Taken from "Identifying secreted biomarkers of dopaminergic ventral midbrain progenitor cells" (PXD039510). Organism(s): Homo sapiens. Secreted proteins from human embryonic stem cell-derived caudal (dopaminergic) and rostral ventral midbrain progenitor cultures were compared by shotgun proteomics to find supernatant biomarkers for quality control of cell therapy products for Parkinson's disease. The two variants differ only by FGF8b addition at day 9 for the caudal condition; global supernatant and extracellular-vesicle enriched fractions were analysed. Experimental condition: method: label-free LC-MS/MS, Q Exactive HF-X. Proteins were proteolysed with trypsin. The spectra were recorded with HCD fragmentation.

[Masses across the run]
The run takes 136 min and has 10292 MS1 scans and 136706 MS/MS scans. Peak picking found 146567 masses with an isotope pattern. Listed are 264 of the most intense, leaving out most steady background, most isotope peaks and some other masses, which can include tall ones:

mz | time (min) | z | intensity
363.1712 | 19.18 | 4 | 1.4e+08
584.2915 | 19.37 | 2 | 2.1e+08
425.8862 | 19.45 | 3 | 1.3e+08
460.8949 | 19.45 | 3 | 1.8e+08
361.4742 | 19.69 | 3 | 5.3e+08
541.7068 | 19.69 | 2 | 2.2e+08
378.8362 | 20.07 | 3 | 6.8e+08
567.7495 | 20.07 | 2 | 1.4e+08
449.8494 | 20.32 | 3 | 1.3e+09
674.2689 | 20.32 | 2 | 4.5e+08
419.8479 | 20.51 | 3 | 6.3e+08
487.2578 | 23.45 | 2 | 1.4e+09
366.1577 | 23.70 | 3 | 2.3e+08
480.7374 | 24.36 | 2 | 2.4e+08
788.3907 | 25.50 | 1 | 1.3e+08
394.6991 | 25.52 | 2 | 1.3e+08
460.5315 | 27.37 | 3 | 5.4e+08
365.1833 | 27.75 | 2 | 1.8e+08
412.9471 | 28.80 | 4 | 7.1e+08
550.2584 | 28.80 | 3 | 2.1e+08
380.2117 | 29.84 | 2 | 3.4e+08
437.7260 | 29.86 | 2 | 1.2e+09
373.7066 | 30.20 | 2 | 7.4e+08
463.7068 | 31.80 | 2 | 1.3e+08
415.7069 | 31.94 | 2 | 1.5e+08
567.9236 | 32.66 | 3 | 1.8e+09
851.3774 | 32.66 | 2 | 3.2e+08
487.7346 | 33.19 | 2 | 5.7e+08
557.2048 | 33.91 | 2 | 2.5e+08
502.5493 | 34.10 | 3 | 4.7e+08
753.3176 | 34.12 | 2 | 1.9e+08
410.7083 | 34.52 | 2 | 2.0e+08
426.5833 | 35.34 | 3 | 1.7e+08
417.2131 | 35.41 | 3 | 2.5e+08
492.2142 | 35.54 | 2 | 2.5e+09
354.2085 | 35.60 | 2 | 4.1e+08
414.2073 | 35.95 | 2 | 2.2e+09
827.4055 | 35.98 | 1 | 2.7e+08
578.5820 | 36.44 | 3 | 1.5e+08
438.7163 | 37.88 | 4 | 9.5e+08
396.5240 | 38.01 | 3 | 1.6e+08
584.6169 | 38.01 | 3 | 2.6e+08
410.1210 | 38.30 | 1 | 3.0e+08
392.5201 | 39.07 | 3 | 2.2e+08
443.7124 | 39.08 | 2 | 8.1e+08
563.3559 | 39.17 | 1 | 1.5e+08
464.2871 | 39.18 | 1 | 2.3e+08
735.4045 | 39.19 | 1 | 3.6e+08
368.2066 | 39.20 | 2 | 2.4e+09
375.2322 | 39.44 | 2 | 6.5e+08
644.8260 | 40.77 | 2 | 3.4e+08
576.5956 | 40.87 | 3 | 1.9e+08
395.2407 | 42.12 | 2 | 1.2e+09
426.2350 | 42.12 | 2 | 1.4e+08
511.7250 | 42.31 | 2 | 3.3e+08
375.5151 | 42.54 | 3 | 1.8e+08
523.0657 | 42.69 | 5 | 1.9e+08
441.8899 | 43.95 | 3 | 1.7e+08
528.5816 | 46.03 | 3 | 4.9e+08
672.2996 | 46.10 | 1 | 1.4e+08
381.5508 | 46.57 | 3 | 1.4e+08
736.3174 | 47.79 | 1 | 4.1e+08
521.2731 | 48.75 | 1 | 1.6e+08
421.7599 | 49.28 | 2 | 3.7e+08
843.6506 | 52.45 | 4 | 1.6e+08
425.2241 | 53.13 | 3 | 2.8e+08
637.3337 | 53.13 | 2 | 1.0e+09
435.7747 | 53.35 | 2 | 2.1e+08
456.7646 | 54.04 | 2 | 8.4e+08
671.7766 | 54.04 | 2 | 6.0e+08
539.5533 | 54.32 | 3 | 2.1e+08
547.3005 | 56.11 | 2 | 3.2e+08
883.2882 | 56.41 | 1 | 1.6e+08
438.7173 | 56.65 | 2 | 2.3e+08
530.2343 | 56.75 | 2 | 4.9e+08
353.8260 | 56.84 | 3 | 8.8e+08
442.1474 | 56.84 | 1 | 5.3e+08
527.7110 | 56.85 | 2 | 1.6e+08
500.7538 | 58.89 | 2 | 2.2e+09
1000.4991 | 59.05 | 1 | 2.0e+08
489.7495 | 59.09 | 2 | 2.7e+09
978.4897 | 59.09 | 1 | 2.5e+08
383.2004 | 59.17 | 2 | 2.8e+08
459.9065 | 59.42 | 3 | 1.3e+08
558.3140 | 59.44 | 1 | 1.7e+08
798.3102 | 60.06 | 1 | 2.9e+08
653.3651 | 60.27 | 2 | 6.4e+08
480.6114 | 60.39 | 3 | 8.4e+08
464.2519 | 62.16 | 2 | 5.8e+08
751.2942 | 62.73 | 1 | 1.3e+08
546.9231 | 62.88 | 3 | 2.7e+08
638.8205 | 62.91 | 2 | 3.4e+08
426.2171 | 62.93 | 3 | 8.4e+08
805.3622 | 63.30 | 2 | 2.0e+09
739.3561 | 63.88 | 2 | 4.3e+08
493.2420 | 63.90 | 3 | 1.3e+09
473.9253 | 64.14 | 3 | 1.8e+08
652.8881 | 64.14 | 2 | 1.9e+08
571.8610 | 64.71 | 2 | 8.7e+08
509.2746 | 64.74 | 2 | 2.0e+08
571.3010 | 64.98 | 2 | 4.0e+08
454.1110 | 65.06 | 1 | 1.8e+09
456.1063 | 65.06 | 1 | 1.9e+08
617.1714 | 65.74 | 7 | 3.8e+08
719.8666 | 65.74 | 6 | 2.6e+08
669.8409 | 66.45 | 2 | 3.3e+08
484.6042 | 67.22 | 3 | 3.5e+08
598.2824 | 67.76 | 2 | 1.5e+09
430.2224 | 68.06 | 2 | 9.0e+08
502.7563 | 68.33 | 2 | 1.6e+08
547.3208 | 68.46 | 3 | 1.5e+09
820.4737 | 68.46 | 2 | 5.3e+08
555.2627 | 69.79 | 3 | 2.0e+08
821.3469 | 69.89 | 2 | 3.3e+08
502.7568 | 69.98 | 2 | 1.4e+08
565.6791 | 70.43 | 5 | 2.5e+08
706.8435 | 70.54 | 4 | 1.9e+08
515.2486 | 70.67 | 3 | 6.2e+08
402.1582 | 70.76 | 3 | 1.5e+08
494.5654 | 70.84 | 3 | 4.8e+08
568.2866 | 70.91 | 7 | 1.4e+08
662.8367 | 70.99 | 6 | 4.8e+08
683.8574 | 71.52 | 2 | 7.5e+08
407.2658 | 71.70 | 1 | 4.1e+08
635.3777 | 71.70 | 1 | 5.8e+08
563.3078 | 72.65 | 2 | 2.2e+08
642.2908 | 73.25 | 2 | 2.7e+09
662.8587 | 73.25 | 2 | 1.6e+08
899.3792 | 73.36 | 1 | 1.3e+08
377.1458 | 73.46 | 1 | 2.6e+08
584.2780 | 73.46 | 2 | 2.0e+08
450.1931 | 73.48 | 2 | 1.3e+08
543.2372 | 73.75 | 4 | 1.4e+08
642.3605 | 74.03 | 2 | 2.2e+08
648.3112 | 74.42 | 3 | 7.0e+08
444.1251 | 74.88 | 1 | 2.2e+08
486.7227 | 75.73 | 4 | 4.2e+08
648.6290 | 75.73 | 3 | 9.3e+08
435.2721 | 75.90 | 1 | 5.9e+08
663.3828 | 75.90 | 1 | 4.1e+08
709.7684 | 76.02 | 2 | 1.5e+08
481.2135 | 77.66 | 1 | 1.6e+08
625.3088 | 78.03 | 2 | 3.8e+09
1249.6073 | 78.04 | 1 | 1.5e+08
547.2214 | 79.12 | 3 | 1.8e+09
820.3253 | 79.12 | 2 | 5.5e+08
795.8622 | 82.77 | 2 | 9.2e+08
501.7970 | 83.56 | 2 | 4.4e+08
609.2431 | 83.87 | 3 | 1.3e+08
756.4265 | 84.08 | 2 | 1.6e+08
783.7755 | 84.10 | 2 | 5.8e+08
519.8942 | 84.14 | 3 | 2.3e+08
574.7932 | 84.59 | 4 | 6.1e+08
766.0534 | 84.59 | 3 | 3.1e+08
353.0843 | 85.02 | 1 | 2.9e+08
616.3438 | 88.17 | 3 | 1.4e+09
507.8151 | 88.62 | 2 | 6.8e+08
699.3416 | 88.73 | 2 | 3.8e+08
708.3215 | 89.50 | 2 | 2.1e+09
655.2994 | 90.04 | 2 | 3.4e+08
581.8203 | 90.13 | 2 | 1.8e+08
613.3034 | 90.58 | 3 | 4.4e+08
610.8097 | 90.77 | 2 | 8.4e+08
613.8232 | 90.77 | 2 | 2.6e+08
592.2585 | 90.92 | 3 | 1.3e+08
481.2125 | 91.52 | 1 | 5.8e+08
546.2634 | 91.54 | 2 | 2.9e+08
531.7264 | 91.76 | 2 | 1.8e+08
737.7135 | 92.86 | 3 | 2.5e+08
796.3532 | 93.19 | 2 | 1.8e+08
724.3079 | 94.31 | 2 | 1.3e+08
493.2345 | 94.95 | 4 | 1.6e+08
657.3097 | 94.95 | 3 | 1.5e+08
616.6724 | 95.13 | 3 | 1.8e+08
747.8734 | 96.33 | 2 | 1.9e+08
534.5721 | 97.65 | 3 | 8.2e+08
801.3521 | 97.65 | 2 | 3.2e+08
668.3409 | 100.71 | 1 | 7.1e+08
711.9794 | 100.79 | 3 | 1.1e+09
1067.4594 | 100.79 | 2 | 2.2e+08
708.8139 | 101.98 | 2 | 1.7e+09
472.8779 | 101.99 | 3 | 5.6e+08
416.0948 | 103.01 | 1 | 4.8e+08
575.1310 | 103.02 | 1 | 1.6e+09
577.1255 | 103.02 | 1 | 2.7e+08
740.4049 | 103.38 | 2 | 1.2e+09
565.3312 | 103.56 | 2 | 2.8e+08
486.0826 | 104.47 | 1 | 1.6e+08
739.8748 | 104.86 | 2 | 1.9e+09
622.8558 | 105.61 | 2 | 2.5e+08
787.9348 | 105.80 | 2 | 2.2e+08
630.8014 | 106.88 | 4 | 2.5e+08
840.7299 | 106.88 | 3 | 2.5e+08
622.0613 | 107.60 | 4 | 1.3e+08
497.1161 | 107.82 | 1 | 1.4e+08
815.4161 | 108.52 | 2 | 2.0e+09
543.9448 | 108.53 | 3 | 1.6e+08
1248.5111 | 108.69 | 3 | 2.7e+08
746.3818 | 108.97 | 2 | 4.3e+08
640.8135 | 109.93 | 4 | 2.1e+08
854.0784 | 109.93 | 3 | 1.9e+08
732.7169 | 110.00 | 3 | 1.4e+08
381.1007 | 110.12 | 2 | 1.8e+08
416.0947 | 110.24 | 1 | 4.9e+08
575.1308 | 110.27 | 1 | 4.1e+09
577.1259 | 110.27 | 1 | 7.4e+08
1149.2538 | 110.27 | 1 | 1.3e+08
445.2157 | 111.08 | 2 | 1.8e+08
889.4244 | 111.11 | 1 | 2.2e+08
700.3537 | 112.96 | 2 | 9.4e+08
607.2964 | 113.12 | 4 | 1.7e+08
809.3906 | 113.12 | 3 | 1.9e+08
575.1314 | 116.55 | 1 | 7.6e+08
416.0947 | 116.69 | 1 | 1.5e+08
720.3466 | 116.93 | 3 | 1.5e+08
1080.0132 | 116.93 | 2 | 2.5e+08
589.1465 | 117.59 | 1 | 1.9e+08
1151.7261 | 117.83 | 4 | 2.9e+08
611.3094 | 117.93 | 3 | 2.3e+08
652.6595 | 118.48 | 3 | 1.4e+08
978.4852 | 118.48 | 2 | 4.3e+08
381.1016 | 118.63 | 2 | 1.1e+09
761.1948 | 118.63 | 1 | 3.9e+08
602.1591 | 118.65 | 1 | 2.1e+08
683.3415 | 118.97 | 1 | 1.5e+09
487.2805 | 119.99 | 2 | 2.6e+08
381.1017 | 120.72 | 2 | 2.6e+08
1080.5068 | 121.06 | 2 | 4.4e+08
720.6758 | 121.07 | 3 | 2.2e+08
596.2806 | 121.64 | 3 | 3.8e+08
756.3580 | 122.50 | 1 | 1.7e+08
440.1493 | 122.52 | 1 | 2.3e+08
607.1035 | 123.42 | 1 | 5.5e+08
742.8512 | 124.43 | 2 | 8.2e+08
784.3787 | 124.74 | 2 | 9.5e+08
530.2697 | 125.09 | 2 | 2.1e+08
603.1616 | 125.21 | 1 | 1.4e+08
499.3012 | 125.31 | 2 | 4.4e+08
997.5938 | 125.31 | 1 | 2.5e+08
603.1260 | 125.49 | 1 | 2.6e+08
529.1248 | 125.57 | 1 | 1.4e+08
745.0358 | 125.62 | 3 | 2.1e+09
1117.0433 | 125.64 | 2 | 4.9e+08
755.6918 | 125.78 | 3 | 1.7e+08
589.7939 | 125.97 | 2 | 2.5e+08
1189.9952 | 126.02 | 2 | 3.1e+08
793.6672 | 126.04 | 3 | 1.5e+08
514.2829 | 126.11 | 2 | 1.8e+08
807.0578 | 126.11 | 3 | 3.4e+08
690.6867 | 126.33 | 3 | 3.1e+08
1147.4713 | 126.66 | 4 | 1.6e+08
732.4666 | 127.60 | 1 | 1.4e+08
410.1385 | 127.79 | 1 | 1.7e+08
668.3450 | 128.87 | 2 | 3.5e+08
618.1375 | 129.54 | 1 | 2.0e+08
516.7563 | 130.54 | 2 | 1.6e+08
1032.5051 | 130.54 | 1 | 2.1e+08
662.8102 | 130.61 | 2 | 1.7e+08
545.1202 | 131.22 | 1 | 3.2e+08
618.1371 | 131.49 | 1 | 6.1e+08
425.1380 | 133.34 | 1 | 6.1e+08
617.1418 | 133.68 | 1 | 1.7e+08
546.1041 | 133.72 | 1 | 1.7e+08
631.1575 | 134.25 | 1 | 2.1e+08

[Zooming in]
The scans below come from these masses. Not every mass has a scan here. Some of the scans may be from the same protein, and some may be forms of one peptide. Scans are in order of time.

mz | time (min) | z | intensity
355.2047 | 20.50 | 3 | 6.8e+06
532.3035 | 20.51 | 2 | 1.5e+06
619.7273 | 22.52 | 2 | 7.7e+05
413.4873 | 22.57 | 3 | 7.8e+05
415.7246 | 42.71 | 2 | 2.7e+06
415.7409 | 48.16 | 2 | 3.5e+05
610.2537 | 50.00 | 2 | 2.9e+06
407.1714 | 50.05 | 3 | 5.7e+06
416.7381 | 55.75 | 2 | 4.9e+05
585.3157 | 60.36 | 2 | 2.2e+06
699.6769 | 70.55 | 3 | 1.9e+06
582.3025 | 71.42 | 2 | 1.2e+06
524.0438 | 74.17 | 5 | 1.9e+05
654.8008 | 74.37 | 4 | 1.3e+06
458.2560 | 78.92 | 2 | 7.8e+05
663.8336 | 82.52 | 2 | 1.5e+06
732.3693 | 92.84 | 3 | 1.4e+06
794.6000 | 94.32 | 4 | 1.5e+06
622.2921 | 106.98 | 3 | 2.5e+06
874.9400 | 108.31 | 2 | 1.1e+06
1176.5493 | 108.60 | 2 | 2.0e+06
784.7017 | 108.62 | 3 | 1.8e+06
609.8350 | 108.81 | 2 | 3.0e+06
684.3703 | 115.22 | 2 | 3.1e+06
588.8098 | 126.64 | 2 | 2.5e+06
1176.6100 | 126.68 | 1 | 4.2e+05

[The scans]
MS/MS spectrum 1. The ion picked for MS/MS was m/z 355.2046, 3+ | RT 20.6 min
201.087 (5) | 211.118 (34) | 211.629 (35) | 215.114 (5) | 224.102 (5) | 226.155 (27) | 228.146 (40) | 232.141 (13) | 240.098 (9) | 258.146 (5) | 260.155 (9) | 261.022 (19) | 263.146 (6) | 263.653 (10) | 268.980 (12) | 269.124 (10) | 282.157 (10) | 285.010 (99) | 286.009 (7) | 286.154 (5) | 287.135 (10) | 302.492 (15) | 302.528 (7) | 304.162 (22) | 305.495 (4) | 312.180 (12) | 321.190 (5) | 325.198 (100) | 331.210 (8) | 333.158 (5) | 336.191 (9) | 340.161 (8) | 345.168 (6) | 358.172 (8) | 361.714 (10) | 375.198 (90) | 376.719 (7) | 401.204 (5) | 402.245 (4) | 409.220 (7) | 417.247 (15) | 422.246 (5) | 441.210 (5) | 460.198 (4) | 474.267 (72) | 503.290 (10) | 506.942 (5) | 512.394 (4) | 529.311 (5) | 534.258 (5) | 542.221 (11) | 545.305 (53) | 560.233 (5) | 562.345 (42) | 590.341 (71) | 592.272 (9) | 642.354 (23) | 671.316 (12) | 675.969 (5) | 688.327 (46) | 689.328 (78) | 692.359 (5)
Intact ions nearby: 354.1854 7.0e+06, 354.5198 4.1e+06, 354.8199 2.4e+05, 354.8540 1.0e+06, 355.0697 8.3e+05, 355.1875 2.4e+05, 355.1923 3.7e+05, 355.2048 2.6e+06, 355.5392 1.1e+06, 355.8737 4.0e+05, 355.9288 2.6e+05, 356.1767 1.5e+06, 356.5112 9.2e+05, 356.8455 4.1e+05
Peak labels:
* 304.16 = y2+ +ER
* 375.20 = y3+ +A
* 474.27 = y4+ +V
* 545.31 = y5+ +A
* 642.35 = y6+ +P
* 228.15 = b2+ +AR
* 325.20 = b3+ +P
* 211.63 = b4++ +P
* 260.16 = b5++ +P
* 590.34 = b6+ +A
* 286.15 = y2-H2O+
* 287.14 = y2-NH3+
* 358.17 = y3-NH3+
* 211.12 = b2-NH3+
* 562.35 = a6+
* 201.09 = AE internal
Ranking:
1. ARPPPAVAER (confidence 0.99)
Protein: BTB/POZ domain-containing protein 17 (BTBD17, A6NE02)

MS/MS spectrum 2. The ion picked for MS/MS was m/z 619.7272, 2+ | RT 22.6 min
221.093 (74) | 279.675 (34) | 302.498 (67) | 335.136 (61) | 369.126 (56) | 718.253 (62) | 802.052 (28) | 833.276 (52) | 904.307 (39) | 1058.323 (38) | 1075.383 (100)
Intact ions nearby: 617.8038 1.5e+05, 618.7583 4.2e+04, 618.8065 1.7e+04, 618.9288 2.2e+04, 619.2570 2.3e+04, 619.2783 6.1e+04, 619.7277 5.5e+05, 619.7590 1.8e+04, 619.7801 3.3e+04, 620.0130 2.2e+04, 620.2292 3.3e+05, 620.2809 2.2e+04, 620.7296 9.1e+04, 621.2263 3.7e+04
Peak labels:
* 369.13 = y2+ +C[Cysteinyl]K
* 718.25 = y5+ +GEY
* 833.28 = y6+ +D
* 904.31 = y7+ +A
* 1075.38 = y9+ +GN
* 221.09 = b2+ +YG
* 335.14 = b3+ +N
Ranking:
1. YGNADGEYC[Cysteinyl]K (confidence 0.90)
Protein: 72 kDa type IV collagenase (MMP2, P08253)

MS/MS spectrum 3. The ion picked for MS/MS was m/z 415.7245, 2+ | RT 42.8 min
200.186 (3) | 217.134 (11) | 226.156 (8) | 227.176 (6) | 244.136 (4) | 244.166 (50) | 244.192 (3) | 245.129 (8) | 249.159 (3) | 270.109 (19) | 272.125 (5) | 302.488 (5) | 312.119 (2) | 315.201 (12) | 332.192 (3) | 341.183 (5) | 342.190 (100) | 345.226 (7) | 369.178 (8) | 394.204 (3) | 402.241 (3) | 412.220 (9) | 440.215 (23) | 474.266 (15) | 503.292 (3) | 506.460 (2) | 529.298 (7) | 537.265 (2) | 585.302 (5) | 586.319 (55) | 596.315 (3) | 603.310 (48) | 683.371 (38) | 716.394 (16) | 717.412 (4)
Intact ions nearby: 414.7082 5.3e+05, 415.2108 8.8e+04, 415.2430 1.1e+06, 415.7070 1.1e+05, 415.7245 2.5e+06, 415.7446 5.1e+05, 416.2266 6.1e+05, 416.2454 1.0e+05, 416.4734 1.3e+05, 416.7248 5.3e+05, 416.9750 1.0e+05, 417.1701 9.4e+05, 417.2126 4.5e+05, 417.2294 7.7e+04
Peak labels:
* 244.17 = y2+ +PK
* 315.20 = y3+ +A
* 529.30 = y5+ +DV
* 586.32 = y6+ +G
* 683.37 = y7+ +P
* 342.19 = y7++
* 245.13 = b2+ +FP
* 226.16 = y2-H2O+
* 217.13 = a2+
* 270.11 = PGD internal
* 272.13 = GDV internal
* 369.18 = PGDV internal
* 440.22 = PGDVA internal
* 537.27 = PGDVAP internal
Ranking:
1. FPGDVAPK (confidence 0.99)
Protein: 72 kDa type IV collagenase (MMP2, P08253)

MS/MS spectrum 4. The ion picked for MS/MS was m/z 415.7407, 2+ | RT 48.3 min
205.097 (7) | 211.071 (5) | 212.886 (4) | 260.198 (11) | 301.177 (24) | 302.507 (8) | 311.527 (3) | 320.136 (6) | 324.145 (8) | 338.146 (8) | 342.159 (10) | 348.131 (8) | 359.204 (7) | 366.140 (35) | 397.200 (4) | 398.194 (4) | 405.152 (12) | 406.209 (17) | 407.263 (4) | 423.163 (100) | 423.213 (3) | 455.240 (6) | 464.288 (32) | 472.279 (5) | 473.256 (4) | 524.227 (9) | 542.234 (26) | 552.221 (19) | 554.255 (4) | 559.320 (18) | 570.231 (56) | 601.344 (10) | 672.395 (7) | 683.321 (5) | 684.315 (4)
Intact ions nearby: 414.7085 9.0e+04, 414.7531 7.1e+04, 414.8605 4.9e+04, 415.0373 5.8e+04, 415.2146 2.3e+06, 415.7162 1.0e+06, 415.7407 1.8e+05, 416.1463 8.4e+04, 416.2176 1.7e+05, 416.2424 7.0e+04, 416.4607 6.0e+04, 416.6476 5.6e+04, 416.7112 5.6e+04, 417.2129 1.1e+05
Peak labels:
* 359.20 = y3+ +PSR
* 559.32 = y5+ +SL
* 672.40 = y6+ +L
* 472.28 = b5+
Ranking:
1. ASLSLPSR (confidence 0.55)
2. another sequence or form (confidence 0.45)
Protein: Caldesmon (CALD1, Q05682) (or a close relative), if the peptide is right

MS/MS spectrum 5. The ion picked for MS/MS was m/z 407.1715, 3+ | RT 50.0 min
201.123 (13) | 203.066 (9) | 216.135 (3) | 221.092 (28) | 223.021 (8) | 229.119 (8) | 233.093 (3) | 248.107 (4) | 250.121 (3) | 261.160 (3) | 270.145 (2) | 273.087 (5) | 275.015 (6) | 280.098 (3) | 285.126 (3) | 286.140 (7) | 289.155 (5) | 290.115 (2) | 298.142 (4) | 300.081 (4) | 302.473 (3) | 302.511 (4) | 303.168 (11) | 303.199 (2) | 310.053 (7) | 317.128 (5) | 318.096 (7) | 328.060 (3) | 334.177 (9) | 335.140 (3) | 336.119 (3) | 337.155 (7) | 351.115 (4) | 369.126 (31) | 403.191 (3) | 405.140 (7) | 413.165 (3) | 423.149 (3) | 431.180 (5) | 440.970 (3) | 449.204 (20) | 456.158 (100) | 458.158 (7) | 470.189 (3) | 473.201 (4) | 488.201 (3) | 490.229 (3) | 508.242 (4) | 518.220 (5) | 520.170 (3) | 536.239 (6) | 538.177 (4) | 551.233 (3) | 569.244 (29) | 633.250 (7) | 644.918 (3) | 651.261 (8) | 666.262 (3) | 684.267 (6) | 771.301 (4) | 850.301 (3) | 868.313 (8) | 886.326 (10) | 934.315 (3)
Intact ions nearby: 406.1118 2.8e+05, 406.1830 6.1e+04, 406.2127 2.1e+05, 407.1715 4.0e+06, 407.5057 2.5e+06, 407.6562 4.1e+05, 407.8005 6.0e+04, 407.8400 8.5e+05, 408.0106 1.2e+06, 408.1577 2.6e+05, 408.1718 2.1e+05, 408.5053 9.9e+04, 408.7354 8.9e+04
Peak labels:
* 369.13 = y2+ +C[Cysteinyl]K
* 456.16 = y3+ +S
* 569.24 = y4+ +L
* 285.13 = y4++
* 684.27 = y5+ +D
* 771.30 = y6+ +S
* 886.33 = y7+ +D
* 221.09 = b2+ +YG
* 334.18 = b3+ +L
* 449.20 = b4+ +D
* 536.24 = b5+ +S
* 651.26 = b6+ +D
* 351.12 = y2-H2O+
* 551.23 = y4-H2O+
* 666.26 = y5-H2O+
* 868.31 = y7-H2O+
* 518.22 = b5-H2O+
* 633.25 = b6-H2O+
* 508.24 = a5+
* 201.12 = LS internal
* 203.07 = DS internal
* 229.12 = LD internal
* 286.14 = GLD internal
* 300.08 = DSD-H2O internal
* 310.05 = SC[Cysteinyl] internal
* 318.10 = DSD internal
* 431.18 = LDSD internal
Ranking:
1. YGLDSDLSC[Cysteinyl]K (confidence 0.90)
Protein: Pigment epithelium-derived factor (SERPINF1, P36955)

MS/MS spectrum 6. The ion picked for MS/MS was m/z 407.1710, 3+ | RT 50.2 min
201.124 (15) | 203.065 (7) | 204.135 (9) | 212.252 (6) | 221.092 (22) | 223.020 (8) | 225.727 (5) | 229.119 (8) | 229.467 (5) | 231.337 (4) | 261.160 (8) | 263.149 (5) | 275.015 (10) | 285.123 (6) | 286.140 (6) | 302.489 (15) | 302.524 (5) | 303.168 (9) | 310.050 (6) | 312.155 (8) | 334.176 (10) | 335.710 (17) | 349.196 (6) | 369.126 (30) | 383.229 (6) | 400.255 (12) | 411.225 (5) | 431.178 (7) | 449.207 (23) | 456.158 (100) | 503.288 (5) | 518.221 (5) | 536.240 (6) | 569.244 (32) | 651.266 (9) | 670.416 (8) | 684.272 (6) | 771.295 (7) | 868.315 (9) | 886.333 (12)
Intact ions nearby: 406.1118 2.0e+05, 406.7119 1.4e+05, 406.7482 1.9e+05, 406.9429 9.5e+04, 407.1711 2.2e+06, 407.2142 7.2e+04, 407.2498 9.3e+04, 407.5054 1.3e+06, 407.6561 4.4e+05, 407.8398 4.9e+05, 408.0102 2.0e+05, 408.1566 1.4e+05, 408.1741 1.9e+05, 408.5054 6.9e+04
The same precursor as scan 5 and at about the same time. The peaks in common include scan 5's b6+, y2+, y3+, y4+, y4++, y5+, y6+ and y7+.
Peak labels:
* 369.13 = y2+ +C[Cysteinyl]K
* 456.16 = y3+ +S
* 569.24 = y4+ +L
* 285.12 = y4++
* 684.27 = y5+ +D
* 771.30 = y6+ +S
* 886.33 = y7+ +D
* 221.09 = b2+ +YG
* 334.18 = b3+ +L
* 449.21 = b4+ +D
* 536.24 = b5+ +S
* 651.27 = b6+ +D
* 868.32 = y7-H2O+
* 518.22 = b5-H2O+
* 201.12 = LS internal
* 203.07 = DS internal
* 229.12 = LD internal
* 286.14 = GLD internal
* 310.05 = SC[Cysteinyl] internal
* 431.18 = LDSD internal
Ranking:
1. YGLDSDLSC[Cysteinyl]K (confidence 0.90)
Protein: Pigment epithelium-derived factor (SERPINF1, P36955)

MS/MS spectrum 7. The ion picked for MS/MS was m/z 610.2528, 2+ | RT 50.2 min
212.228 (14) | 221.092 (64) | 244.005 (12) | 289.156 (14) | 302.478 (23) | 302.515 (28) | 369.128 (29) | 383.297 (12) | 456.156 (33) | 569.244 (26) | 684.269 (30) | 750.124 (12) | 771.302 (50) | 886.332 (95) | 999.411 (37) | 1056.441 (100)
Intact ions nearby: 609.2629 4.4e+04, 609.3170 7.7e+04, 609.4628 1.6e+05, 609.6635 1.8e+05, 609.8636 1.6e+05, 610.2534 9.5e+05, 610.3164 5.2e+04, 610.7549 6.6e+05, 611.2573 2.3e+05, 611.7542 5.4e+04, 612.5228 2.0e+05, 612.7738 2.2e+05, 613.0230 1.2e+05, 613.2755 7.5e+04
Same neutral mass as scan 6, in a different charge state and at about the same time. Recurring here: that scan's b2+, y2+, y3+, y4+, y5+, y6+ and y7+.
Peak labels:
* 369.13 = y2+ +C[Cysteinyl]K
* 456.16 = y3+ +S
* 569.24 = y4+ +L
* 684.27 = y5+ +D
* 771.30 = y6+ +S
* 886.33 = y7+ +D
* 999.41 = y8+ +L
* 1056.44 = y9+ +G
* 221.09 = b2+ +YG
Ranking:
1. YGLDSDLSC[Cysteinyl]K (confidence 0.90)
Protein: Pigment epithelium-derived factor (SERPINF1, P36955)

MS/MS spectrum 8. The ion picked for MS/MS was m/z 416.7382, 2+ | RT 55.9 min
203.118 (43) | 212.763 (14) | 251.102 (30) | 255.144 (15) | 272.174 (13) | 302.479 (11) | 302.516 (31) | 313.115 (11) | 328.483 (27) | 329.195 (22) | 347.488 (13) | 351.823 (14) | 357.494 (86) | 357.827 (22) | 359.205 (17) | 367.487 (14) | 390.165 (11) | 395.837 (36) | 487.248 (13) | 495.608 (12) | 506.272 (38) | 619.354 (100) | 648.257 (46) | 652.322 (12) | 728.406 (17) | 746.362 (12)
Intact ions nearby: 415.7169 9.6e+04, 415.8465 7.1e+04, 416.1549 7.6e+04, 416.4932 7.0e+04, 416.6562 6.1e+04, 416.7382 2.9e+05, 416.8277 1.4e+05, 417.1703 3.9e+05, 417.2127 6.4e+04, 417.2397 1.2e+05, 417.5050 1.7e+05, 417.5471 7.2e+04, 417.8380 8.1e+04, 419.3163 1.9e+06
Peak labels:
* 272.17 = y2+ +PR
* 359.21 = y3+ +S
* 506.27 = y4+ +F
* 619.35 = y5+ +L
* 255.14 = y2-NH3+
Ranking:
1. NVLFSPR (confidence 0.98)
Protein: BTB/POZ domain-containing protein 17 (BTBD17, A6NE02)

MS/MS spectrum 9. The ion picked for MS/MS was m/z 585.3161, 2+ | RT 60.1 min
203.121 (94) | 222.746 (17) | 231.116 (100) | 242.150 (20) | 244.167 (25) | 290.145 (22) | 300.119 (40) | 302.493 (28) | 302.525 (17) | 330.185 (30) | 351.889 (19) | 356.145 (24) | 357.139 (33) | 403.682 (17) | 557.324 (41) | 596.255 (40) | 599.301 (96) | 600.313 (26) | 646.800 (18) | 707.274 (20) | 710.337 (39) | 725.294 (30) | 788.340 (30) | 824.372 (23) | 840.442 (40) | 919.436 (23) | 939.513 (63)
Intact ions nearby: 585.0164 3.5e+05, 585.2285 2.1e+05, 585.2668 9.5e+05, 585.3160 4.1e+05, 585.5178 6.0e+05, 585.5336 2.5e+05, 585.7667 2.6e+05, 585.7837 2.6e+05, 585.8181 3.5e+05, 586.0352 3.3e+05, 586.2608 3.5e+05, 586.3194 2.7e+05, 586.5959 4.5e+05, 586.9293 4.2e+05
Peak labels:
* 840.44 = y7+
* 939.51 = y8+ +V
* 231.12 = b2+ +MV
* 330.19 = b3+ +V
* 203.12 = a2+
Ranking:
1. MVVGQPHFVR (confidence 0.60)
2. another sequence or form (confidence 0.40)
Protein: Myosin-IIIa (MYO3A, Q8NEV4) (or a close relative), if the peptide is right

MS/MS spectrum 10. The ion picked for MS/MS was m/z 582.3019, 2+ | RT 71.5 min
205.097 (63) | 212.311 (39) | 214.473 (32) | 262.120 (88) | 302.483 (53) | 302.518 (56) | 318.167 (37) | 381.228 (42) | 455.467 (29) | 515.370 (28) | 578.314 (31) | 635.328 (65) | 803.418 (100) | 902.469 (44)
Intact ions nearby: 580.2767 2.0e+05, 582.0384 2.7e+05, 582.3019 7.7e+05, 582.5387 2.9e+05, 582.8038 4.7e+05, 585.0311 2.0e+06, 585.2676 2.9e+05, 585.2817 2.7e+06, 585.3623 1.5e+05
Peak labels:
* 205.10 = y1+ +W
* 262.12 = y2+ +G
* 635.33 = b8+
* 318.17 = b8++
* 803.42 = b10+ +PA
Ranking:
1. AHLAGGAGPAVGW (confidence 0.90)
Protein: BTB/POZ domain-containing protein 17 (BTBD17, A6NE02)

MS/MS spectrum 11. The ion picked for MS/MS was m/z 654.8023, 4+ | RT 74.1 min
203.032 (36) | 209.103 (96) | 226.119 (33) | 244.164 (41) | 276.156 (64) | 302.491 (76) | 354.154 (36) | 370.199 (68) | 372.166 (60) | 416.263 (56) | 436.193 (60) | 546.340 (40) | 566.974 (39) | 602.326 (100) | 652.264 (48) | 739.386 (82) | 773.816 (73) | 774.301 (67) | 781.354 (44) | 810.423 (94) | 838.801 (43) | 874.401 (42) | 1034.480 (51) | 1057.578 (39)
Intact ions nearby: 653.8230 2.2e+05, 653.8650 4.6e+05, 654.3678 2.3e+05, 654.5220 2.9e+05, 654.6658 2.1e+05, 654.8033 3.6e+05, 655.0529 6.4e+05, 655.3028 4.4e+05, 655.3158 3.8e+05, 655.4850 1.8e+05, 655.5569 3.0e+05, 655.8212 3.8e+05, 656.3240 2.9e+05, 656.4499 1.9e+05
Peak labels:
* 416.26 = y3+ +LQR
* 602.33 = y5+ +AD
* 739.39 = y6+ +H
* 370.20 = y6++
* 810.42 = y7+ +A
* 209.10 = b2+ +HA
* 372.17 = b3+ +Y
* 436.19 = b7++
* 652.26 = b11++
* 773.82 = b14++ +AGD
* 354.15 = b3-H2O+
Ranking:
1. HAYSFHQSSEEAGDFLAHADLQR (confidence 0.90)
Protein: BTB/POZ domain-containing protein 17 (BTBD17, A6NE02)

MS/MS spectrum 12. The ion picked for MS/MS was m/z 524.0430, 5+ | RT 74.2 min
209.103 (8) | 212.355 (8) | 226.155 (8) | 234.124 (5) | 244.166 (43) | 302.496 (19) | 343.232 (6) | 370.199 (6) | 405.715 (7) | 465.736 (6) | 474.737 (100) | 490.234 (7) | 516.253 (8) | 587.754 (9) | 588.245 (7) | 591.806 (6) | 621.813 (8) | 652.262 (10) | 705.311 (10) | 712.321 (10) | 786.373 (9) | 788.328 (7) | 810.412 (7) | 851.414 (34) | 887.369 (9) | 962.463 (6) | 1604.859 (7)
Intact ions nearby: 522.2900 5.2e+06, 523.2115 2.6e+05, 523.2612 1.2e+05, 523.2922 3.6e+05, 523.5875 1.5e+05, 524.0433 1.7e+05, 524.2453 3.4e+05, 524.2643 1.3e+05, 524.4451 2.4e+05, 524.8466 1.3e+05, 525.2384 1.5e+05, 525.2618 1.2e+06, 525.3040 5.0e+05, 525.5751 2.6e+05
The same neutral mass as scan 11, in a different charge state and at about the same time. Recurring here: scan 11's b2+, b11++, y6++ and y7+.
Peak labels:
* 370.20 = y6++
* 810.41 = y7+ +A
* 405.72 = y7++
* 621.81 = y11++
* 786.37 = y14++ +EEA
* 209.10 = b2+ +HA
* 587.75 = b10++
* 652.26 = b11++ +E
* 588.25 = b5-H2O+
Ranking:
1. HAYSFHQSSEEAGDFLAHADLQR (confidence 0.90)
Protein: BTB/POZ domain-containing protein 17 (BTBD17, A6NE02)

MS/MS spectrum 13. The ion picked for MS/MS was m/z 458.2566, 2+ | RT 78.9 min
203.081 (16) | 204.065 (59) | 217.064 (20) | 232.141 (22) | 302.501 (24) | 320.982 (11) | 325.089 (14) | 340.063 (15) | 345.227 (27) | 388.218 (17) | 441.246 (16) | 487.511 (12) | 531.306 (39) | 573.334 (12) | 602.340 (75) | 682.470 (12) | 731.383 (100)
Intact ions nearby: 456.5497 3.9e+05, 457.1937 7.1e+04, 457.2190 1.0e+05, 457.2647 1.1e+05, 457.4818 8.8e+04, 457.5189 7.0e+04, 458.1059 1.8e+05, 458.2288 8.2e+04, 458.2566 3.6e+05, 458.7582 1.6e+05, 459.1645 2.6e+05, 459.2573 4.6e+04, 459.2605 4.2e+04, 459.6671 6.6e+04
Peak labels:
* 232.14 = y2+ +GR
* 345.23 = y3+ +L
* 531.31 = y4+ +W
* 602.34 = y5+ +A
* 731.38 = y6+ +E
Ranking:
1. ALEAWLGR (confidence 0.99)
Protein: BTB/POZ domain-containing protein 17 (BTBD17, A6NE02)

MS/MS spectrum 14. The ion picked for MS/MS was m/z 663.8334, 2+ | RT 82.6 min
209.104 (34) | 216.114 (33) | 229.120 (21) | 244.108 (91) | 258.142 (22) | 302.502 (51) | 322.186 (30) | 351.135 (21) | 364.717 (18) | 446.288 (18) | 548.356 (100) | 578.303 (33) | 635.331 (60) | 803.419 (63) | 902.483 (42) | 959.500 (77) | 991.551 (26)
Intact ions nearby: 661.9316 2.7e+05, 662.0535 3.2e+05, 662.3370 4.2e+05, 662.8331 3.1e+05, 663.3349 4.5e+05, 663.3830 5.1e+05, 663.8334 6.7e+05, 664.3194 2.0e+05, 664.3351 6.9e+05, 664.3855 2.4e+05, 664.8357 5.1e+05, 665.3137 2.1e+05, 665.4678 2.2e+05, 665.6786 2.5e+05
Peak labels:
* 209.10 = b2+ +AH
* 322.19 = b3+ +L
* 578.30 = b7+
* 635.33 = b8+ +G
* 803.42 = b10+ +PA
* 902.48 = b11+ +V
* 959.50 = b12+ +G
* 216.11 = GW-CO internal
* 244.11 = GW internal
Ranking:
1. AHLAGGAGPAVGWY (confidence 0.99)
Protein: BTB/POZ domain-containing protein 17 (BTBD17, A6NE02)

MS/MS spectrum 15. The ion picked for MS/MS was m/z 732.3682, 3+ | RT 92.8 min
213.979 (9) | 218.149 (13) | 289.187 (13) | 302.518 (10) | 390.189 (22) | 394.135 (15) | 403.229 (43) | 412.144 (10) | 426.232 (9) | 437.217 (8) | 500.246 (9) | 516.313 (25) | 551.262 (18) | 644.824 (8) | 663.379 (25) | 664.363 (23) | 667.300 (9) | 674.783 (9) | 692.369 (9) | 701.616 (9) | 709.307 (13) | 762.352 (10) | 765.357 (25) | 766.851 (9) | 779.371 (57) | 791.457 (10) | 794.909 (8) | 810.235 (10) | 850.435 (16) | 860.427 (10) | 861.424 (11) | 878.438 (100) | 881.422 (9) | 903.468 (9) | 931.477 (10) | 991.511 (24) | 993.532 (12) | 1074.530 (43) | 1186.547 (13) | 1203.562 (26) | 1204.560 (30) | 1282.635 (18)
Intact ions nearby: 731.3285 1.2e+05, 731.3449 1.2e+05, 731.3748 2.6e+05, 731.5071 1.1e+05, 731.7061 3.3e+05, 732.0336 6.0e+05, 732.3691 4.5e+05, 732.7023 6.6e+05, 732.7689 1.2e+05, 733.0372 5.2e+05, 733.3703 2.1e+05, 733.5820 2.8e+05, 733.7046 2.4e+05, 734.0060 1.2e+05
Peak labels: -
Ranking: no reliable match

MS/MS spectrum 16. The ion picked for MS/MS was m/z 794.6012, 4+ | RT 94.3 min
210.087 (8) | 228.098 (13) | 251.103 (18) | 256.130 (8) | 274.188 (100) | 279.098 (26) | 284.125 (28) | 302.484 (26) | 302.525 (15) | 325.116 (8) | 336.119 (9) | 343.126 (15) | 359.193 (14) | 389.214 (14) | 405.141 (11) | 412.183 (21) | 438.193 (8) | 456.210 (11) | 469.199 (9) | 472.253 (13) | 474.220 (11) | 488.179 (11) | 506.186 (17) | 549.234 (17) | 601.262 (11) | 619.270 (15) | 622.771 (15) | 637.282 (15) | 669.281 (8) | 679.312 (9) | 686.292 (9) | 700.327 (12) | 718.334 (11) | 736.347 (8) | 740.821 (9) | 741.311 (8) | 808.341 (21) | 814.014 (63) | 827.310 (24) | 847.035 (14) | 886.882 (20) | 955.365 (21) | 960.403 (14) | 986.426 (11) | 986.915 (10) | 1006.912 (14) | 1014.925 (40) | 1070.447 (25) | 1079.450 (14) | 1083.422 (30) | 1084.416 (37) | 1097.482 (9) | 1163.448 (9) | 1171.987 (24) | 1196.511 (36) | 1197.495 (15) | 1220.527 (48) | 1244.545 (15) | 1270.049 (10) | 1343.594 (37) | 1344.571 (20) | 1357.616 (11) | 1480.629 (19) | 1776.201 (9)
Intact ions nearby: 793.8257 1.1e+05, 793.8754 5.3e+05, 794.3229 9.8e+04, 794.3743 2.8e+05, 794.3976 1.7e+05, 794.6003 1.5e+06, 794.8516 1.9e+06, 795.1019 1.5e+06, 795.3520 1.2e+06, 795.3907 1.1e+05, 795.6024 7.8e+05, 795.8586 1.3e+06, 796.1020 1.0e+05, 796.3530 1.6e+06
Peak labels:
* 274.19 = y2+ +VR
* 389.21 = y3+ +D
* 827.31 = y6+ +C[Cysteinyl]TD
* 955.37 = y7+ +Q
* 1083.42 = y8+ +Q
* 1196.51 = y9+ +I
* 1480.63 = y11+ +HF
* 740.82 = y11++
* 986.43 = y15++
* 1014.93 = y16++ +G
* 1171.99 = y19++ +GEQ
* 1220.53 = y20++ +P
* 814.01 = y20+++
* 1270.05 = y21++ +V
* 847.04 = y21+++
* 279.10 = b2+ +YD
* 336.12 = b3+ +G
* 637.28 = b6+ +STI
* 736.35 = b7+ +V
* 1070.45 = y17-NH3++
* 405.14 = b4-H2O+
* 506.19 = b5-H2O+
* 619.27 = b6-H2O+
* 718.33 = b7-H2O+
* 251.10 = a2+
* 284.13 = PGE internal
* 359.19 = GSTI internal
* 412.18 = PGEQ internal
* 1084.42 = y8+ iso1
Ranking:
1. YDGSTIVPGEQGAEYQHFIQQC[Cysteinyl]TDDVR (confidence 0.85)
2. another sequence or form (confidence 0.15)
Protein: Coactosin-like protein (COTL1, Q14019)

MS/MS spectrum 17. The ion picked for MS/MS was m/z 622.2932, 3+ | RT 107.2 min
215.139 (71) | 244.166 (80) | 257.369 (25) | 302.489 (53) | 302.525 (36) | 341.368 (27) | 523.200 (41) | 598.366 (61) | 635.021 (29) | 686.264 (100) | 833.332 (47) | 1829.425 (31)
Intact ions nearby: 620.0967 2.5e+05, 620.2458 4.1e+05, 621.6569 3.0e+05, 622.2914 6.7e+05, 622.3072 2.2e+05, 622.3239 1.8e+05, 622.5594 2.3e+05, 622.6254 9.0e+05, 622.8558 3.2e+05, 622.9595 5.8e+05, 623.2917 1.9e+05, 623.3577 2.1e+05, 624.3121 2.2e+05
Peak labels:
* 244.17 = y2+ +PK
* 523.20 = y4+ +GC[Cysteinyl]
* 686.26 = y5+ +Y
* 833.33 = y6+ +F
* 215.14 = a2+
Ranking:
1. ELAVQYLNTFYGC[Cysteinyl]PK (confidence 0.40)
2. another sequence or form (confidence 0.60)
Protein: 72 kDa type IV collagenase (MMP2, P08253), if the peptide is right

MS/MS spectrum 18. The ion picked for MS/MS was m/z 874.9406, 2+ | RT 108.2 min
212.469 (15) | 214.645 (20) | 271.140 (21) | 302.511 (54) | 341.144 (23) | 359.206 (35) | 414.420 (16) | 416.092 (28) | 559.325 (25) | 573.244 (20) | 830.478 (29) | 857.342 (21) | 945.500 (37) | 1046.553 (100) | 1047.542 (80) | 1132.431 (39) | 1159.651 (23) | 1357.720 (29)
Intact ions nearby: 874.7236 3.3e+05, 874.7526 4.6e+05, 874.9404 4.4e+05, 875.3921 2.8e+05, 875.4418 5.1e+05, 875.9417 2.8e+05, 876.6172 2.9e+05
Peak labels:
* 359.21 = y3+ +PSR
* 559.33 = y5+ +SL
* 830.48 = y8+ +ASL
* 945.50 = y9+ +D
* 1046.55 = y10+ +T
* 1159.65 = y11+ +I
* 1357.72 = y13+ +PT
Ranking:
1. EFDPTITDASLSLPSR (confidence 0.90)
Protein: Caldesmon (CALD1, Q05682)

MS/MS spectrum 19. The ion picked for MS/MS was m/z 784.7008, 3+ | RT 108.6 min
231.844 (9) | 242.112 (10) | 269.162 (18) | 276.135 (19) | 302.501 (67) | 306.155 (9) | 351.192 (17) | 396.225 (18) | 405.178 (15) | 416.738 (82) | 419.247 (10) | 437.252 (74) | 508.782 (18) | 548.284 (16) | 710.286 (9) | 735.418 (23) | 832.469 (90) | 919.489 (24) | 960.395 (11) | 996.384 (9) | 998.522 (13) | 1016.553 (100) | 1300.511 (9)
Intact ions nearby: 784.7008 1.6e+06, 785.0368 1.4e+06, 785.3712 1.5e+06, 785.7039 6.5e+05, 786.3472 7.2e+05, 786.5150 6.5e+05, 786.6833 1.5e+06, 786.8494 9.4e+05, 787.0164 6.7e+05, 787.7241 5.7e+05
Peak labels:
* 269.16 = y2+ +HL
* 437.25 = y4+ +PA
* 735.42 = y7+ +GLQ
* 832.47 = y8+ +P
* 416.74 = y8++
* 1016.55 = y10+ +PS
* 508.78 = y10++
* 276.14 = b3+ +AGF
* 405.18 = b4+ +E
* 548.28 = y5-NH3+
* 242.11 = SPG internal
* 306.16 = PAH internal
* 396.23 = PGLQ internal
Ranking:
1. AGFEWNEDGAGTTPSPGLQPAHL (confidence 0.90)
Protein: Pigment epithelium-derived factor (SERPINF1, P36955)

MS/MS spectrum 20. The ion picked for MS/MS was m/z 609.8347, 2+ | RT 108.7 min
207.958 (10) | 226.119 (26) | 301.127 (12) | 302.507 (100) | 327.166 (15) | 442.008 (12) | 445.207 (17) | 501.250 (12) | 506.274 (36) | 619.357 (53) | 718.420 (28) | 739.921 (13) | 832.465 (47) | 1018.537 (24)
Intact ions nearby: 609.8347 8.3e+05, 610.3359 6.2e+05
Peak labels:
* 506.27 = y4+
* 619.36 = y5+ +L
* 718.42 = y6+ +V
* 832.47 = y7+ +N
* 1018.54 = y8+ +W
* 501.25 = b4+
* 301.13 = WN internal
Ranking:
1. VTWNVLFSPR (confidence 0.99)
Protein: BTB/POZ domain-containing protein 17 (BTBD17, A6NE02)

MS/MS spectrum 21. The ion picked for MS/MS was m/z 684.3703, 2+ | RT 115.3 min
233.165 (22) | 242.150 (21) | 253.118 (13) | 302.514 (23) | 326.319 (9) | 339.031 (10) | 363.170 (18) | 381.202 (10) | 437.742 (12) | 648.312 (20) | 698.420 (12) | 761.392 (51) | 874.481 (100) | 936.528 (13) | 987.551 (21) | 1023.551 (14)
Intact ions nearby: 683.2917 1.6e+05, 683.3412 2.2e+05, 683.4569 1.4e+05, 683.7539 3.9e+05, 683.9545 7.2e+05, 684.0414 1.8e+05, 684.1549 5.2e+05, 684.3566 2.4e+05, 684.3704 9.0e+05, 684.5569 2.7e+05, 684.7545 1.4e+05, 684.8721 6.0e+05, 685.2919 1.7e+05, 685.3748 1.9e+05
Peak labels:
* 253.12 = y2+ +AY
* 363.17 = b4+
* 648.31 = b7+ +VAD
* 761.39 = b8+ +L
* 381.20 = b8++
* 874.48 = b9+ +L
* 437.74 = b9++
* 987.55 = b10+ +L
* 242.15 = LQ internal
Ranking:
1. HGPAVADLLLQAY (confidence 0.99)
Protein: BTB/POZ domain-containing protein 17 (BTBD17, A6NE02)

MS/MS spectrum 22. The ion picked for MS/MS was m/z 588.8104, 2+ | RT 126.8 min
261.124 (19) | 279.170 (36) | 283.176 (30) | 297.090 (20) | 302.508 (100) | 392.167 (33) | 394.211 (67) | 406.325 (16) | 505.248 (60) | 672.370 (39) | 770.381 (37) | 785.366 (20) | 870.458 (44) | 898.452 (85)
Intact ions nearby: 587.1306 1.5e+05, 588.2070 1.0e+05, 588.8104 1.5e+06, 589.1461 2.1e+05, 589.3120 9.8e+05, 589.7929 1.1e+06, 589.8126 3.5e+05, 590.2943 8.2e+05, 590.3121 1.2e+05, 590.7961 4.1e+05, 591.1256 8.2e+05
Peak labels:
* 279.17 = y2+ +LF
* 672.37 = y6+
* 261.12 = b2+ +YP
* 392.17 = b3+ +M
* 505.25 = b4+ +I
* 770.38 = b7+ +PPA
* 898.45 = b8+ +Q
* 870.46 = a8+
* 394.21 = PPAQ internal
Ranking:
1. YPMIPPAQLF (confidence 0.99)
Protein: BTB/POZ domain-containing protein 17 (BTBD17, A6NE02)

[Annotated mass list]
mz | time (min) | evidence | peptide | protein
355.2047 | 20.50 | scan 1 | ARPPPAVAER | BTBD17
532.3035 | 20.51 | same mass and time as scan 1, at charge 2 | ARPPPAVAER | BTBD17
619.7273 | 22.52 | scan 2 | YGNADGEYC[Cysteinyl]K | MMP2
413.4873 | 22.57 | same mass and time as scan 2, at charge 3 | YGNADGEYC[Cysteinyl]K | MMP2
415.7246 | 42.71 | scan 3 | FPGDVAPK | MMP2
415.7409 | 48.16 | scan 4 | ASLSLPSR (uncertain) | CALD1 (or a close relative), if the peptide is right
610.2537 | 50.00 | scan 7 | YGLDSDLSC[Cysteinyl]K | SERPINF1
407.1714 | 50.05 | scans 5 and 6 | YGLDSDLSC[Cysteinyl]K | SERPINF1
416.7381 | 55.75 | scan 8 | NVLFSPR | BTBD17
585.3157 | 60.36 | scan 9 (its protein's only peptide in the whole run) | MVVGQPHFVR (uncertain) | MYO3A (or a close relative), if the peptide is right (rests on one peptide)
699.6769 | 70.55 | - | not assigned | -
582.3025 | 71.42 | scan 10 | AHLAGGAGPAVGW | BTBD17
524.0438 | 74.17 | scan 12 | HAYSFHQSSEEAGDFLAHADLQR | BTBD17
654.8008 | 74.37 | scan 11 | HAYSFHQSSEEAGDFLAHADLQR | BTBD17
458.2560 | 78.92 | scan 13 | ALEAWLGR | BTBD17
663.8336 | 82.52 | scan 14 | AHLAGGAGPAVGWY | BTBD17
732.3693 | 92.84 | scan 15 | not assigned | -
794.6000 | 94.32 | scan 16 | YDGSTIVPGEQGAEYQHFIQQC[Cysteinyl]TDDVR | COTL1
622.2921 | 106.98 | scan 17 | ELAVQYLNTFYGC[Cysteinyl]PK (only a guess) | MMP2, if the peptide is right
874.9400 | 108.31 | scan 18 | EFDPTITDASLSLPSR | CALD1
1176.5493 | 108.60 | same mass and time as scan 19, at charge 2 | AGFEWNEDGAGTTPSPGLQPAHL | SERPINF1
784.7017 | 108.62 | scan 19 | AGFEWNEDGAGTTPSPGLQPAHL | SERPINF1
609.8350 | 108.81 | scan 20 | VTWNVLFSPR | BTBD17
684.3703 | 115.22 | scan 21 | HGPAVADLLLQAY | BTBD17
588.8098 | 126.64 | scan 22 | YPMIPPAQLF | BTBD17
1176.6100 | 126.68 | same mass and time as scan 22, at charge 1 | YPMIPPAQLF | BTBD17

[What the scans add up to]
- Scans 1, 8, 10, 11, 12, 13, 14, 20, 21 and 22: 9 peptides of BTB/POZ domain-containing protein 17 (BTBD17, A6NE02). These scans cover residues 160-173, 233-250, 257-266, 278-290, 354-363 and 427-449 of its 478 residues.
- Scans 2 and 3: 2 peptides of 72 kDa type IV collagenase (MMP2, P08253). These scans cover residues 37-44 and 225-234 of its 660 residues. Scan 17 may belong here too.
- Scans 5, 6, 7 and 19: 2 peptides of Pigment epithelium-derived factor (SERPINF1, P36955). These scans cover residues 253-262 and 360-382 of its 418 residues.